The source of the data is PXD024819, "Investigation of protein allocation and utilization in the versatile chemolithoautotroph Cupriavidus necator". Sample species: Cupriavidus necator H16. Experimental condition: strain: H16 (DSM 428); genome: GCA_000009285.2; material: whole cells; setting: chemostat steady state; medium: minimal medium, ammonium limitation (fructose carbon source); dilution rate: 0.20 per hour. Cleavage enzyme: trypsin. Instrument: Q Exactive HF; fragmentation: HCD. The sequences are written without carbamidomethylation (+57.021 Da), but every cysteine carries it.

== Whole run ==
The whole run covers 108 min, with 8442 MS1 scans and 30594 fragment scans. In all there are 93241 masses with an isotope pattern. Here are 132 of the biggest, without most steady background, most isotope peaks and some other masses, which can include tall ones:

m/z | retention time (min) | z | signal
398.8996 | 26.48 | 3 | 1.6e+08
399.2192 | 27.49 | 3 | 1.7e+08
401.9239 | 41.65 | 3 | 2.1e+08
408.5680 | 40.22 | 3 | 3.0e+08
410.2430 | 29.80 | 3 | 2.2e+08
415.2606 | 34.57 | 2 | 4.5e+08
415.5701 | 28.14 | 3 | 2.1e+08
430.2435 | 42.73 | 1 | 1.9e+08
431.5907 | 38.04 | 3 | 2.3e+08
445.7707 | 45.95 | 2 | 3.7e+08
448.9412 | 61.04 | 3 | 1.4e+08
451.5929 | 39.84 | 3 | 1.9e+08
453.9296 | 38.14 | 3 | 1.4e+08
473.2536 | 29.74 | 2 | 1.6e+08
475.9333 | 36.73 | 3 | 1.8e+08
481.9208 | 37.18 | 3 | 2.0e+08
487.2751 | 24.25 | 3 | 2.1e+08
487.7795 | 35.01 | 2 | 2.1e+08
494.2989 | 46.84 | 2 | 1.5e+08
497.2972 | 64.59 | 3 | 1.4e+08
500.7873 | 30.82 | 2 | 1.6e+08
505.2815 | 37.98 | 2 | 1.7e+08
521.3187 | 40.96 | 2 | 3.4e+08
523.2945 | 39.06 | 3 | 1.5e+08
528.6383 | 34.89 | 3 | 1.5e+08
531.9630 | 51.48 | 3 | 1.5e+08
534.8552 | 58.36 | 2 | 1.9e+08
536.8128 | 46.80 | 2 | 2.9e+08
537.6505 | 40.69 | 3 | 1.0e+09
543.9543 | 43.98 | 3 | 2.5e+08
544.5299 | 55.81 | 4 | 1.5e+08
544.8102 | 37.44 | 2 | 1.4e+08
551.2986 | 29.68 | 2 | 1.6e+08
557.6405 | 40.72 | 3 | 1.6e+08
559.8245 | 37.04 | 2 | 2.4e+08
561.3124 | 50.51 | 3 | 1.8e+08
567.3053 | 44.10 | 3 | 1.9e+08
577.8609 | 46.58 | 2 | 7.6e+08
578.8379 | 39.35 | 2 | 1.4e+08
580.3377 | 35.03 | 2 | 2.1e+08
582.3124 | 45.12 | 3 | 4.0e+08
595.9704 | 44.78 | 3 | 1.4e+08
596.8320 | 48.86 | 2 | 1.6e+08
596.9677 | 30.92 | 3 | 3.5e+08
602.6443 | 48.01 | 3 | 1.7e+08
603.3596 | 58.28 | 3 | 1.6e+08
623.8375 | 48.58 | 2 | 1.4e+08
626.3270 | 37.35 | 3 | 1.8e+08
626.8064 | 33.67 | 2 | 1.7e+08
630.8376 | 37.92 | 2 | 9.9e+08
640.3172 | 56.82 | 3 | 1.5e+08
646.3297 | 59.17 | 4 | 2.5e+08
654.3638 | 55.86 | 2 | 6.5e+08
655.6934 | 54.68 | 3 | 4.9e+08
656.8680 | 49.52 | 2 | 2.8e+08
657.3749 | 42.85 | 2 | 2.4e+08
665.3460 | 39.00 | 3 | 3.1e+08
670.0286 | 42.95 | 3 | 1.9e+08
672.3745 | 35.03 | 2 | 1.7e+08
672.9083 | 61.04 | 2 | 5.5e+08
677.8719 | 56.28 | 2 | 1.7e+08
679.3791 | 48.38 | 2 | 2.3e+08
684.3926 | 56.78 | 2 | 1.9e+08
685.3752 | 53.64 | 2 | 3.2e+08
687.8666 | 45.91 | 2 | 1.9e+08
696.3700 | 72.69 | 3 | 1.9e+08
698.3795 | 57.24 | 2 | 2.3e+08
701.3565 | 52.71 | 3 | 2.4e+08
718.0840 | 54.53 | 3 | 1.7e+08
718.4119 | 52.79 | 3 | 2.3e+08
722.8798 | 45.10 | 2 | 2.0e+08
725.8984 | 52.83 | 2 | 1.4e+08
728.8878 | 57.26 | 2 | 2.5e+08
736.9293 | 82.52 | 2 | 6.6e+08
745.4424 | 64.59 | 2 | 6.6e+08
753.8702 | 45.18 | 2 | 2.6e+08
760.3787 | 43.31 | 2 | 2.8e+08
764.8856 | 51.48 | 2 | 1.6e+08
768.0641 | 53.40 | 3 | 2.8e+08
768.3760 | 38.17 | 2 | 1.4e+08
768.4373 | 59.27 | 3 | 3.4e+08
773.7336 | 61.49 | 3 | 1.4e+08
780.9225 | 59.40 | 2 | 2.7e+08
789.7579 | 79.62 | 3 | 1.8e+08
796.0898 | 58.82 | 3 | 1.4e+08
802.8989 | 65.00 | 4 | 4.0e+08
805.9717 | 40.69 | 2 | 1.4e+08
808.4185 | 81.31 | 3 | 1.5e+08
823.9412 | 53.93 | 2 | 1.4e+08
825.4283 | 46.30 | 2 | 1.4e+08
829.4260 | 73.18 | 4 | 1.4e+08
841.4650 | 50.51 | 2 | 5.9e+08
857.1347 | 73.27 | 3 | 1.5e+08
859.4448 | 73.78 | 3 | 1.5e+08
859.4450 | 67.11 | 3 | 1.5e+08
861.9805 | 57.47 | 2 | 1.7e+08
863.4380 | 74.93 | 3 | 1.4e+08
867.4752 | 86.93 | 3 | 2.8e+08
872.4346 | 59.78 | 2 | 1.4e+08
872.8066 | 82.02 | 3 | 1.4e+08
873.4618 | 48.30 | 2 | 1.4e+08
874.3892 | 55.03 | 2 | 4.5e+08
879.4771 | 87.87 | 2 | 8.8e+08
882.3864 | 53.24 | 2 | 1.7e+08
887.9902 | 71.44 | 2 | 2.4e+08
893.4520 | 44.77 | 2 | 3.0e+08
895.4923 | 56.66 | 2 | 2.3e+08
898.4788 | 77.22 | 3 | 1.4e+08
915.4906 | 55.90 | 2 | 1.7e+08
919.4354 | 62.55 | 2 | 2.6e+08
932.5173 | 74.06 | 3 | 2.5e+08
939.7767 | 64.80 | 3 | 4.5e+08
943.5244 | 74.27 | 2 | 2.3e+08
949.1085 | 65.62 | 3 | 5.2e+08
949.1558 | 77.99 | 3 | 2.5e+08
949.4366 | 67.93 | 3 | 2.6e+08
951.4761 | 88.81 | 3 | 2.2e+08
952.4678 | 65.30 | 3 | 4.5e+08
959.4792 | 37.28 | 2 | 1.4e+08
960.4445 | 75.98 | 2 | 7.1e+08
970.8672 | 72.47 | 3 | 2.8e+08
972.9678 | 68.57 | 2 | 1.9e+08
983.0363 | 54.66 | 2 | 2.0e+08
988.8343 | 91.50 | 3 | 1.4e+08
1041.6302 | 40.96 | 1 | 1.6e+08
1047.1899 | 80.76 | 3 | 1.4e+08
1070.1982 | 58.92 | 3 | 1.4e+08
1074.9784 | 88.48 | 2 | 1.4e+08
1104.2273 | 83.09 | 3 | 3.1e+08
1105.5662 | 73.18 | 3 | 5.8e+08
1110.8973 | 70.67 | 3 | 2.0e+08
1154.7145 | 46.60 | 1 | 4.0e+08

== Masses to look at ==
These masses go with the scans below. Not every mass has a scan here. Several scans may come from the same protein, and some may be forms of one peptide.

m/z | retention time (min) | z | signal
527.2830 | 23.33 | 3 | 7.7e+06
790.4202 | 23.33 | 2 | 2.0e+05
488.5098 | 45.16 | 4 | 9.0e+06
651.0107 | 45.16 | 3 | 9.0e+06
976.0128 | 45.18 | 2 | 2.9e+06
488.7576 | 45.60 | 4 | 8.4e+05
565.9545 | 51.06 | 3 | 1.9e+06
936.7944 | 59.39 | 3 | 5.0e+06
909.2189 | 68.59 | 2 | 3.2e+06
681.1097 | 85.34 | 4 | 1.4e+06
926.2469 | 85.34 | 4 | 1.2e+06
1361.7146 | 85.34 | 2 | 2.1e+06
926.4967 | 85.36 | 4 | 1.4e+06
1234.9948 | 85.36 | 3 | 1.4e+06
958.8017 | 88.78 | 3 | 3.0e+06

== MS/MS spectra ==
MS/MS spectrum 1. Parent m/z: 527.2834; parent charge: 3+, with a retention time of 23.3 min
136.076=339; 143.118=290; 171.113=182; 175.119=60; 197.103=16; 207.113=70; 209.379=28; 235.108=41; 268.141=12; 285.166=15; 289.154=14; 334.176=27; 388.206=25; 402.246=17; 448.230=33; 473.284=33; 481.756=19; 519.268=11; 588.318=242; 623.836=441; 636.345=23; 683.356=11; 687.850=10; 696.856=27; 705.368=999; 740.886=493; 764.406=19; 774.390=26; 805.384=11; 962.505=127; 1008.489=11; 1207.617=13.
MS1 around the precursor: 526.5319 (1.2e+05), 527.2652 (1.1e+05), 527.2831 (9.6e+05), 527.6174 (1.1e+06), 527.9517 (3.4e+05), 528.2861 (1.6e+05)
Peptide call: VAYAGRPTGAYAQVR
Assignment confidence: very strong, 99%
Protein: Quinone oxidoreductase (H16_A0933, Q0KD42)
Assigned peaks: 136.076 imm. Y; 143.118 a2; 171.113 b2; 175.119 y1; 207.113 int AY-CO; 235.108 int AY; 285.166 int AGR; 334.176 b3; 402.246 y3; 448.230 int YAGR; 473.284 y4; 481.756 y9(2+); 588.318 y11(2+); 623.836 y12(2+); 636.345 y5; 696.856 y13-NH3(2+); 705.368 y13(2+); 740.886 y14(2+); 764.406 y7; 962.505 y9

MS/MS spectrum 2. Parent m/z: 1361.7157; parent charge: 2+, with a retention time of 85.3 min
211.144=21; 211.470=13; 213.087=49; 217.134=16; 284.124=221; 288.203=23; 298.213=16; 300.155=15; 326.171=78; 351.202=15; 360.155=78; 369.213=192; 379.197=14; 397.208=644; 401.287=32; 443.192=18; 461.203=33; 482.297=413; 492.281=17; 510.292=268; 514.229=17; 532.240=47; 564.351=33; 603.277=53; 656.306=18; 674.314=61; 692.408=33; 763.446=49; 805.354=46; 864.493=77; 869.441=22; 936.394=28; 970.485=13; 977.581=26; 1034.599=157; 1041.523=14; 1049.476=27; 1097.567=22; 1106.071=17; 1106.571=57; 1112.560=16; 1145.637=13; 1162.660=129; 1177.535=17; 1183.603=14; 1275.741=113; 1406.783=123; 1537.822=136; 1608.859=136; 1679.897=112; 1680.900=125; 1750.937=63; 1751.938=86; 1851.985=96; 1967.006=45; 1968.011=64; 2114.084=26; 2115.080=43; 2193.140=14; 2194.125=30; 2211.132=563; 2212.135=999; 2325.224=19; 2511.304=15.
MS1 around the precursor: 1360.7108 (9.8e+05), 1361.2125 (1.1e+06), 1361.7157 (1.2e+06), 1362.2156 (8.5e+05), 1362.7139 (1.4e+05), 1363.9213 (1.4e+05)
Peptide call: LPDAIPFDTAAAMMLQGLTAQYLIR selected as M+2
Assignment confidence: very strong, 99%
Protein: Quinone oxidoreductase (H16_A0933, Q0KD42)
Assigned peaks: 211.144 b2; 213.087 int PD; 284.124 int PDA; 288.203 y2; 300.155 int DAI; 326.171 b3; 360.155 int PFD; 369.213 a4; 379.197 b4-H2O; 397.208 b4; 401.287 y3; 461.203 int PFDT; 482.297 a5; 492.281 b5-H2O; 510.292 b5; 532.240 int PFDTA; 564.351 y4; 603.277 int PFDTAA; 692.408 y5; 763.446 y6; 864.493 y7; 869.441 b8; 970.485 b9; 977.581 y8; 1034.599 y9; 1041.523 b10; 1106.071 y20(2+); 1106.571 y20(2+) 13C; 1112.560 b11; 1145.637 y10-NH3; 1162.660 y10; 1183.603 b12; 1275.741 y11; 1406.783 y12; 1537.822 y13; 1608.859 y14; 1679.897 y15; 1680.900 y15 13C; 1750.937 y16; 1751.938 y16 13C; 1851.985 y17; 1967.006 y18; 1968.011 y18 13C; 2114.084 y19; 2115.080 y19 13C; 2211.132 y20; 2212.135 y20 13C

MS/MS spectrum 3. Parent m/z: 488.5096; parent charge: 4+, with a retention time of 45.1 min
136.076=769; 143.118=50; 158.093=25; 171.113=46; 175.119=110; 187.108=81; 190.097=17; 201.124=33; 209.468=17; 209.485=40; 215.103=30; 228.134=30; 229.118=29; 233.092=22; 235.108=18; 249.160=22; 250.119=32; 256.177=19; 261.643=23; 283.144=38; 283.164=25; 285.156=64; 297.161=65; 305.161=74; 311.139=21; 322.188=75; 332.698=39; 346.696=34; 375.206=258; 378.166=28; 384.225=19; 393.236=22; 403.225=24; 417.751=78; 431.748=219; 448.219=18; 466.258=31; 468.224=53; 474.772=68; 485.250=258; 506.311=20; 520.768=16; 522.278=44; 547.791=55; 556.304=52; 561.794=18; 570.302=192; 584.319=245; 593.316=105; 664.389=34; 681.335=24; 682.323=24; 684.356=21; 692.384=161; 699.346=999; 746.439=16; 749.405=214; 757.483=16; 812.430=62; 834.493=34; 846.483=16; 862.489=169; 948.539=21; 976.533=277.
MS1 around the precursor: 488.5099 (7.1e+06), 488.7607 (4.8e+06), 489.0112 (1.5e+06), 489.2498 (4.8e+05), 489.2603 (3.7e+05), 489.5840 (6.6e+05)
Peptide call: VRHEAVGLNYIDVYFR
Assignment confidence: very strong, 99%
Protein: Quinone oxidoreductase (H16_A0933, Q0KD42)
Assigned peaks: 136.076 imm. Y; 143.118 int AV-CO; 158.093 y1-NH3; 171.113 int AV; 175.119 y1; 187.108 int DV-CO; 201.124 int ID-CO; 215.103 int DV; 228.134 int LN; 229.118 int ID; 256.177 b2; 261.643 b4(2+); 283.144 int YF-CO; 285.156 int GLN; 297.161 b5(2+); 305.161 y2-NH3; 311.139 int YF; 322.188 y2; 346.696 b6(2+); 375.206 b7(2+); 378.166 int DVY; 384.225 int VGLN; 393.236 b3; 431.748 b8(2+); 448.219 int GLNY; 468.224 y3-NH3; 485.250 y3; 522.278 b4; 561.794 b10-NH3(2+); 570.302 b10(2+); 584.319 y4; 593.316 b5; 664.389 a6; 681.335 y5-H2O; 682.323 y5-NH3; 684.356 b12(2+); 692.384 b6; 699.346 y5; 749.405 b7; 812.430 y6; 834.493 a8; 862.489 b8; 948.539 a9; 976.533 b9

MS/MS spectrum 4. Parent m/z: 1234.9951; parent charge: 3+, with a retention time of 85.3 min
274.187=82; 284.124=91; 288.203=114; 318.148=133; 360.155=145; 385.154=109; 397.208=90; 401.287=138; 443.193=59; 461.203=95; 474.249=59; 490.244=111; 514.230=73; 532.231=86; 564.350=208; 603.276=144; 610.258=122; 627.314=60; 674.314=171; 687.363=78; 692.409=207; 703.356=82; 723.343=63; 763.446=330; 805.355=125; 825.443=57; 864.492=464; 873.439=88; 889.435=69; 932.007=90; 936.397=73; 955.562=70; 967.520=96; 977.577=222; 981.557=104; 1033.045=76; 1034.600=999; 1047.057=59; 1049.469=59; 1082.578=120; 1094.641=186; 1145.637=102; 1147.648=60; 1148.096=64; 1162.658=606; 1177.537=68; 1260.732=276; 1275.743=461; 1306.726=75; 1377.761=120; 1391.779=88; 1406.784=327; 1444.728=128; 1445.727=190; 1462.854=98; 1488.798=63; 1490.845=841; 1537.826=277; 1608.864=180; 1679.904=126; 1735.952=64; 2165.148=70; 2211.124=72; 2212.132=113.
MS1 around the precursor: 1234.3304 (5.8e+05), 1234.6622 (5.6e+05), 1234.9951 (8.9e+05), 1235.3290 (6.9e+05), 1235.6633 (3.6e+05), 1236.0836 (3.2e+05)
Peptide call: VMPADIVVRLPDAIPFDTAAAMMLQGLTAQYLIR selected as M+2
Assignment confidence: very strong, 99%
Protein: Quinone oxidoreductase (H16_A0933, Q0KD42)
Assigned peaks: 284.124 int PAD; 288.203 y2; 360.155 int PFD; 397.208 int PADI; 401.287 y3; 461.203 int PFDT; 514.230 b5; 564.350 y4; 603.276 int PFDTAA; 627.314 b6; 692.409 y5; 763.446 y6; 864.492 y7; 967.520 b18-NH3(2+); 977.577 y8; 981.557 b9; 1034.600 y9; 1047.057 b20(2+); 1082.578 b21(2+); 1094.641 b10; 1145.637 y10-NH3; 1148.096 b22(2+); 1162.658 y10; 1275.743 y11; 1306.726 b12; 1377.761 b13; 1406.784 y12; 1462.854 a14; 1490.845 b14; 1537.826 y13; 1608.864 y14; 1679.904 y15; 2211.124 y20; 2212.132 y20 13C

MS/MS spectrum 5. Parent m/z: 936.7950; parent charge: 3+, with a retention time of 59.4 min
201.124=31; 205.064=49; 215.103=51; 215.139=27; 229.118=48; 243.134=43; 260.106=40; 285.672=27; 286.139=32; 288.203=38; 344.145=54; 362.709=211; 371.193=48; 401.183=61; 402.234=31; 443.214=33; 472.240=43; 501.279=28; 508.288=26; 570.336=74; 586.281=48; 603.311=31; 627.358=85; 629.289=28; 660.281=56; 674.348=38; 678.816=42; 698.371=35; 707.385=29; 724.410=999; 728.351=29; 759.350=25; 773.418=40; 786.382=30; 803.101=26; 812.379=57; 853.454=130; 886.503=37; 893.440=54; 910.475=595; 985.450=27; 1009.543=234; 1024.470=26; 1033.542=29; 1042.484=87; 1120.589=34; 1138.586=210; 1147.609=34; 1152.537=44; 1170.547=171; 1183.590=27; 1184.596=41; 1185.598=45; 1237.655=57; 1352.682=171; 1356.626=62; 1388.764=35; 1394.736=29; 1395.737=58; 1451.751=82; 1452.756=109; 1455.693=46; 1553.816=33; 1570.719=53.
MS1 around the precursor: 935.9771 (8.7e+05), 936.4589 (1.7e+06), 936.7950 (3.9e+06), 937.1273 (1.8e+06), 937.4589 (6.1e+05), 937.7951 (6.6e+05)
Peptide call: IEQTGGPEVMQWVDVEVGEPGPGQLR selected as M+1
Assignment confidence: very strong, 99%
Protein: Quinone oxidoreductase (H16_A0933, Q0KD42)
Assigned peaks: 201.124 int EV-CO; 215.103 int VD; 215.139 a2; 229.118 int EV; 243.134 b2; 260.106 int MQ; 285.672 y5(2+); 286.139 int EVG; 288.203 y2; 344.145 int DVE; 362.709 y7(2+); 371.193 b3; 401.183 int WVD; 443.214 int VDVE; 472.240 b4; 570.336 y5; 586.281 b6; 627.358 y6; 707.385 y7-NH3; 724.410 y7; 812.379 b8; 853.454 y8; 893.440 b9-H2O; 910.475 y9; 1009.543 y10; 1024.470 b10-H2O; 1042.484 b10; 1138.586 y11; 1152.537 b11-H2O; 1170.547 b11; 1237.655 y12; 1352.682 y13; 1356.626 b12; 1451.751 y14; 1452.756 y14 13C; 1455.693 b13; 1570.719 b14

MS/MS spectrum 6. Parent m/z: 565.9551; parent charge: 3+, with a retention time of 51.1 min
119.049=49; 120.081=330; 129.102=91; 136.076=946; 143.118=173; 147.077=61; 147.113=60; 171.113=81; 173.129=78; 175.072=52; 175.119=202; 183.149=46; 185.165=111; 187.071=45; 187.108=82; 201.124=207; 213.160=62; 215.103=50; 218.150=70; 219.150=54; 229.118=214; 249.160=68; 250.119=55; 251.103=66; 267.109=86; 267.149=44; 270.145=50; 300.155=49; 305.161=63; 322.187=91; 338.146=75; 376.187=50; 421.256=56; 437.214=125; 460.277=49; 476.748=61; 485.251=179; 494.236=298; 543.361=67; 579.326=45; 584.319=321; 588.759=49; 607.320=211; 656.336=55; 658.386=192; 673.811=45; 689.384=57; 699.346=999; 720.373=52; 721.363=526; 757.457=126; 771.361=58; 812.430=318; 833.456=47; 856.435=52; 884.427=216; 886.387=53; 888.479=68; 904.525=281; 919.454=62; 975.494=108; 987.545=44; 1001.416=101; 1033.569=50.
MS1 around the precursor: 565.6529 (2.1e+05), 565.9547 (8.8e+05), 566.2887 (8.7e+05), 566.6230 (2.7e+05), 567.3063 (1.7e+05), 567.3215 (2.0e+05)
Against scan 3, this peptide measures about 255.17 Da lighter. Recurring here: that scan's y1, y2, y3, y4, y5 and y6. Shifted by that mass: that scan's b4 to 267.109 (b2 here), b5 to 338.146 (b3 here), b6 to 437.214 (b4 here), b7 to 494.236 (b5 here), b8 to 607.320 (b6 here).
Peptide call: HEAVGLNYIDVYFR
Assignment confidence: very strong, 99%
Protein: Quinone oxidoreductase (H16_A0933, Q0KD42)
Assigned peaks: 120.081 imm. F; 136.076 imm. Y; 143.118 int AV-CO; 171.113 int AV; 175.119 y1; 187.108 int DV-CO; 215.103 int DV; 267.109 b2; 300.155 int EAV; 305.161 y2-NH3; 322.187 y2; 338.146 b3; 437.214 b4; 485.251 y3; 494.236 b5; 579.326 a6; 584.319 y4; 607.320 b6; 699.346 y5; 721.363 b7; 812.430 y6; 856.435 a8; 884.427 b8; 975.494 y7
Looks chimeric with: VEFVDALAIR/2 at m/z 566.82, with 229.118 b2; 376.187 b3; 543.361 y5; 658.386 y6; 757.457 y7; 904.525 y8; 1033.569 y9

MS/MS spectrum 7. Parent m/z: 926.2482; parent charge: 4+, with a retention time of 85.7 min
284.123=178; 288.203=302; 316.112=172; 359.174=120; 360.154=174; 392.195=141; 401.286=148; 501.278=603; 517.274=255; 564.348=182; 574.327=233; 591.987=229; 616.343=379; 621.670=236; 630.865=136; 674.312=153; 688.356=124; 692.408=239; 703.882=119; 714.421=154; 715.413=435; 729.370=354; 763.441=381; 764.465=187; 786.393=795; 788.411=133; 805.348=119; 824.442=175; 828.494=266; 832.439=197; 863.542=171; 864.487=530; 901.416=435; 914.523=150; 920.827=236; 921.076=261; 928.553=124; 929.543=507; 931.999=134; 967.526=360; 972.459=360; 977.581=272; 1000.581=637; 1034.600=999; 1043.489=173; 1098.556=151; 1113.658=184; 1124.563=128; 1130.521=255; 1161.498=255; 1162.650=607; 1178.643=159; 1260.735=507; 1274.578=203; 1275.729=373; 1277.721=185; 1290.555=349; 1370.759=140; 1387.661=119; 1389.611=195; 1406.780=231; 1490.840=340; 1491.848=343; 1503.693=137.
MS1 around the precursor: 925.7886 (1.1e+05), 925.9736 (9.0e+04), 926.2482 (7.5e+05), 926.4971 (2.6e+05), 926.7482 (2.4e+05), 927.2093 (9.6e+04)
Peptide call: VMPADIVVRLPDAIPFDTAAAMMLQGLTAQYLIR selected as M+1
Assignment confidence: strong, 90%
Protein: Quinone oxidoreductase (H16_A0933, Q0KD42)
Assigned peaks: 284.123 int PAD; 288.203 y2; 360.154 int PFD; 401.286 y3; 564.348 y4; 692.408 y5; 703.882 y12(2+); 763.441 y6; 864.487 y7; 967.526 b18-NH3(2+); 977.581 y8; 1034.600 y9; 1162.650 y10; 1275.729 y11; 1406.780 y12; 1490.840 b14; 1491.848 b14 13C

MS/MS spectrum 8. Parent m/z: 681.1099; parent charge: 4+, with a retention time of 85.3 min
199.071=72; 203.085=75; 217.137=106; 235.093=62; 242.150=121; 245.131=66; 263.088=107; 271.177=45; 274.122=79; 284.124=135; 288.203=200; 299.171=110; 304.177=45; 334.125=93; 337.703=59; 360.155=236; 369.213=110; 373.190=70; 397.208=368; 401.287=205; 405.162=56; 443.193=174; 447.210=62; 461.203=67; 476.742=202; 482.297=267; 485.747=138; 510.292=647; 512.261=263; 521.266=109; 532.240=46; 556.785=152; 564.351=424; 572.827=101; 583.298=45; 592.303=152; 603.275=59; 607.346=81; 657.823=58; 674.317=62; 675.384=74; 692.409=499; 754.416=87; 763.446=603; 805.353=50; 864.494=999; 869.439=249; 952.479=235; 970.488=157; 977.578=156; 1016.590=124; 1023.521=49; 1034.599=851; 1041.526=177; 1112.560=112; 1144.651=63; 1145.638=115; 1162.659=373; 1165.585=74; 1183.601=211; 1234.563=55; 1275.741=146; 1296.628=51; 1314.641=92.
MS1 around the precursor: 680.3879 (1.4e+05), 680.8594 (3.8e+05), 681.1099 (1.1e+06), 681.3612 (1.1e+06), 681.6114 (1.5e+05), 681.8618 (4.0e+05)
Peptide call: LPDAIPFDTAAAMMLQGLTAQYLIR selected as M+1
Assignment confidence: strong, 95%
Protein: Quinone oxidoreductase (H16_A0933, Q0KD42)
Assigned peaks: 203.085 int AM; 217.137 int ML-CO; 235.093 int MM-CO; 242.150 int LQ; 245.131 int ML; 263.088 int MM; 271.177 y2-NH3; 274.122 int AAM; 284.124 int PDA; 288.203 y2; 299.171 int LQG; 334.125 int AMM; 360.155 int PFD; 369.213 a4; 373.190 int MLQ; 397.208 b4; 401.287 y3; 405.162 int AAMM; 447.210 int AMML; 461.203 int PFDT; 482.297 a5; 510.292 b5; 532.240 int PFDTA; 564.351 y4; 572.827 y10-H2O(2+); 603.275 int PFDTAA; 607.346 b6; 675.384 y5-NH3; 692.409 y5; 754.416 b7; 763.446 y6; 864.494 y7; 869.439 b8; 952.479 b9-H2O; 970.488 b9; 977.578 y8; 1016.590 y9-H2O; 1023.521 b10-H2O; 1034.599 y9; 1041.526 b10; 1112.560 b11; 1144.651 y10-H2O; 1145.638 y10-NH3; 1162.659 y10; 1165.585 b12-H2O; 1183.601 b12; 1275.741 y11; 1296.628 b13-H2O; 1314.641 b13

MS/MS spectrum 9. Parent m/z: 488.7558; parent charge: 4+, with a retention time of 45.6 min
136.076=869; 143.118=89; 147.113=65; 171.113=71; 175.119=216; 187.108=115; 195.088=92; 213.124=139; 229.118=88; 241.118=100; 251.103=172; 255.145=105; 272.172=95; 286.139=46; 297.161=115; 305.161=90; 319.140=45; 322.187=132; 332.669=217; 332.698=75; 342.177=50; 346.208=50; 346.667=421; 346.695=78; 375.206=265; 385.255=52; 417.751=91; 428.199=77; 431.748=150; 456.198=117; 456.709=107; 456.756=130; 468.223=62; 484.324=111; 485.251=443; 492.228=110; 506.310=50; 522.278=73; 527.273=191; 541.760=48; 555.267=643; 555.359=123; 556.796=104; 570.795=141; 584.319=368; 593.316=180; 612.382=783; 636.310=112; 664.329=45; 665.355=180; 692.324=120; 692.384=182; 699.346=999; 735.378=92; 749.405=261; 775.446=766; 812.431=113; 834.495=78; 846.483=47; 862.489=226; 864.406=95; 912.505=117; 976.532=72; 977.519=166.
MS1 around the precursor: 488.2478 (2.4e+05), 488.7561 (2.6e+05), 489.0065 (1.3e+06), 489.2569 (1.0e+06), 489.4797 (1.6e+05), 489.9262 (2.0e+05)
Relative to scan 3, the neutral mass is about 0.98 Da heavier. Shared peaks include that scan's b8, b8(2+), y1, y2, y3, y4, y5 and y6. Moved by the same mass, divided by the ion's charge: scan 3's b9 to 977.519, b10(2+) to 570.795.
Peptide call: VRHEAVGLN[Deamidated]YIDVYFR
Assignment confidence: strong, 95%
Protein: Quinone oxidoreductase (H16_A0933, Q0KD42)
Assigned peaks: 136.076 imm. Y; 143.118 int AV-CO; 171.113 int AV; 175.119 y1; 229.118 int LN[Deamidated]; 286.139 int GLN[Deamidated]; 297.161 b5(2+); 305.161 y2-NH3; 322.187 y2; 346.695 b6(2+); 375.206 b7(2+); 431.748 b8(2+); 468.223 y3-NH3; 485.251 y3; 522.278 b4; 570.795 b10(2+); 584.319 y4; 593.316 b5; 692.384 b6; 699.346 y5; 749.405 b7; 812.431 y6; 834.495 a8; 862.489 b8; 977.519 b9

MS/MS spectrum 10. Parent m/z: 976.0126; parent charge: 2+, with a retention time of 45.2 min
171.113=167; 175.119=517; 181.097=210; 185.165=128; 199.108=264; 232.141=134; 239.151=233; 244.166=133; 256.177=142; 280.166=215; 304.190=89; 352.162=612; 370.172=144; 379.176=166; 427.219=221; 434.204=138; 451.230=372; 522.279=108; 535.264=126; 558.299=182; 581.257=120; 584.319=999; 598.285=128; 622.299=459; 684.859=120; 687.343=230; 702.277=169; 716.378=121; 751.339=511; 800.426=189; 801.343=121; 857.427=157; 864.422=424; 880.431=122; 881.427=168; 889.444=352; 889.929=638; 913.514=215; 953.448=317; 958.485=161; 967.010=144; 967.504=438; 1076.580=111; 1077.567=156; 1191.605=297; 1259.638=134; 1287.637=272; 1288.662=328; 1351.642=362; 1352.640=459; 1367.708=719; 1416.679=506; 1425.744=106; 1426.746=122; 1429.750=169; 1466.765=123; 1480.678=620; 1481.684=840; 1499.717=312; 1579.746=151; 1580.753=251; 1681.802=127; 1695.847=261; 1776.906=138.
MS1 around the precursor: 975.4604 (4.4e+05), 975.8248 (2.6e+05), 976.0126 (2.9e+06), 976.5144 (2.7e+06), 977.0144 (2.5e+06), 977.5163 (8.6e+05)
Same neutral mass as scan 3, at another charge and at about the same time. Shared peaks include that scan's b2, b4, y1 and y4.
Peptide call: VRHEAVGLNYIDVYFR
Assignment confidence: strong, 90%
Protein: Quinone oxidoreductase (H16_A0933, Q0KD42)
Assigned peaks: 175.119 y1; 239.151 b2-NH3; 256.177 b2; 522.279 b4; 584.319 y4; 967.010 p-H2O(2+); 967.504 p-NH3(2+); 1259.638 y10; 1367.708 b12; 1429.750 y12; 1466.765 b13; 1695.847 y14; 1776.906 b15
Looks chimeric with: MRHYEIVFIVHPDQSEQVPAMIER/3 at m/z 975.49, with 716.378 y6; 1287.637 y11; 1425.744 b11; 1499.717 y13

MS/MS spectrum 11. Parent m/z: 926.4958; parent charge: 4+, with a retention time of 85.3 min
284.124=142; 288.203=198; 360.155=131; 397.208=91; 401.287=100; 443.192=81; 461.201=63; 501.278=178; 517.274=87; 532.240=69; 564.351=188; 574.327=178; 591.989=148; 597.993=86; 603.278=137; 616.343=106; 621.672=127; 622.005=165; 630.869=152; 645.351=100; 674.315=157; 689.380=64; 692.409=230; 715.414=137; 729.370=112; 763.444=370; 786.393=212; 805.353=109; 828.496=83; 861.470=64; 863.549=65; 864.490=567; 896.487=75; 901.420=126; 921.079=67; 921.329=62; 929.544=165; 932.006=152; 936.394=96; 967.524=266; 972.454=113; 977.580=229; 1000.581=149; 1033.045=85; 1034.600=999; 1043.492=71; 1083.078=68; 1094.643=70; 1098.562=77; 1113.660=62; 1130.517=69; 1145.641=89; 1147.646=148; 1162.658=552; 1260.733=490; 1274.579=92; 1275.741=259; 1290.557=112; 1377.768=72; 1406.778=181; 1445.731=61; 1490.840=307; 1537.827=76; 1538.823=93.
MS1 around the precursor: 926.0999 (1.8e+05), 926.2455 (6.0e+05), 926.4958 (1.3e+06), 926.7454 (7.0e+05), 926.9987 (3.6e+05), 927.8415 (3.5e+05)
Peptide call: VMPADIVVRLPDAIPFDTAAAMMLQGLTAQYLIR selected as M+2
Assignment confidence: strong, 90%
Protein: Quinone oxidoreductase (H16_A0933, Q0KD42)
Assigned peaks: 284.124 int PAD; 288.203 y2; 360.155 int PFD; 397.208 int PADI; 401.287 y3; 461.201 int PFDT; 532.240 int PFDTA; 564.351 y4; 603.278 int PFDTAA; 645.351 b12-NH3(2+); 689.380 b13(2+); 692.409 y5; 763.444 y6; 864.490 y7; 977.580 y8; 1034.600 y9; 1094.643 b10; 1145.641 y10-NH3; 1162.658 y10; 1275.741 y11; 1377.768 b13; 1406.778 y12; 1490.840 b14; 1537.827 y13; 1538.823 y13 13C

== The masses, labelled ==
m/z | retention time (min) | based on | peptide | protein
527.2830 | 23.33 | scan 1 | VAYAGRPTGAYAQVR | Quinone oxidoreductase (Q0KD42)
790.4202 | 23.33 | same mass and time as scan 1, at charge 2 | VAYAGRPTGAYAQVR | Quinone oxidoreductase (Q0KD42)
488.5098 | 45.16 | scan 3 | VRHEAVGLNYIDVYFR | Quinone oxidoreductase (Q0KD42)
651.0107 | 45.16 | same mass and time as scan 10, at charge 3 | VRHEAVGLNYIDVYFR | Quinone oxidoreductase (Q0KD42)
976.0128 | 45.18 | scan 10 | VRHEAVGLNYIDVYFR | Quinone oxidoreductase (Q0KD42)
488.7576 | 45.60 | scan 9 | VRHEAVGLN[Deamidated]YIDVYFR | Quinone oxidoreductase (Q0KD42)
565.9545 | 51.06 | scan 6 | HEAVGLNYIDVYFR | Quinone oxidoreductase (Q0KD42)
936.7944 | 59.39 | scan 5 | IEQTGGPEVMQWVDVEVGEPGPGQLR selected as M+1 | Quinone oxidoreductase (Q0KD42)
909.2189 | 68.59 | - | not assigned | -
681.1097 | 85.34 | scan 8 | LPDAIPFDTAAAMMLQGLTAQYLIR selected as M+1 | Quinone oxidoreductase (Q0KD42)
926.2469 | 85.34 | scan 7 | VMPADIVVRLPDAIPFDTAAAMMLQGLTAQYLIR selected as M+1 | Quinone oxidoreductase (Q0KD42)
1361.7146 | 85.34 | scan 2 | LPDAIPFDTAAAMMLQGLTAQYLIR selected as M+2 | Quinone oxidoreductase (Q0KD42)
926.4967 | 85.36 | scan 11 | VMPADIVVRLPDAIPFDTAAAMMLQGLTAQYLIR selected as M+2 | Quinone oxidoreductase (Q0KD42)
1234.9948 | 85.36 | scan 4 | VMPADIVVRLPDAIPFDTAAAMMLQGLTAQYLIR selected as M+2 | Quinone oxidoreductase (Q0KD42)
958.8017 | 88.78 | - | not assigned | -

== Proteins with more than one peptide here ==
- Scans 1, 2, 3, 4, 5, 6, 7, 8, 9, 10 and 11: 6 peptides of Quinone oxidoreductase (H16_A0933, Q0KD42). These scans cover residues 7-48 and 84-132 of its 325 residues.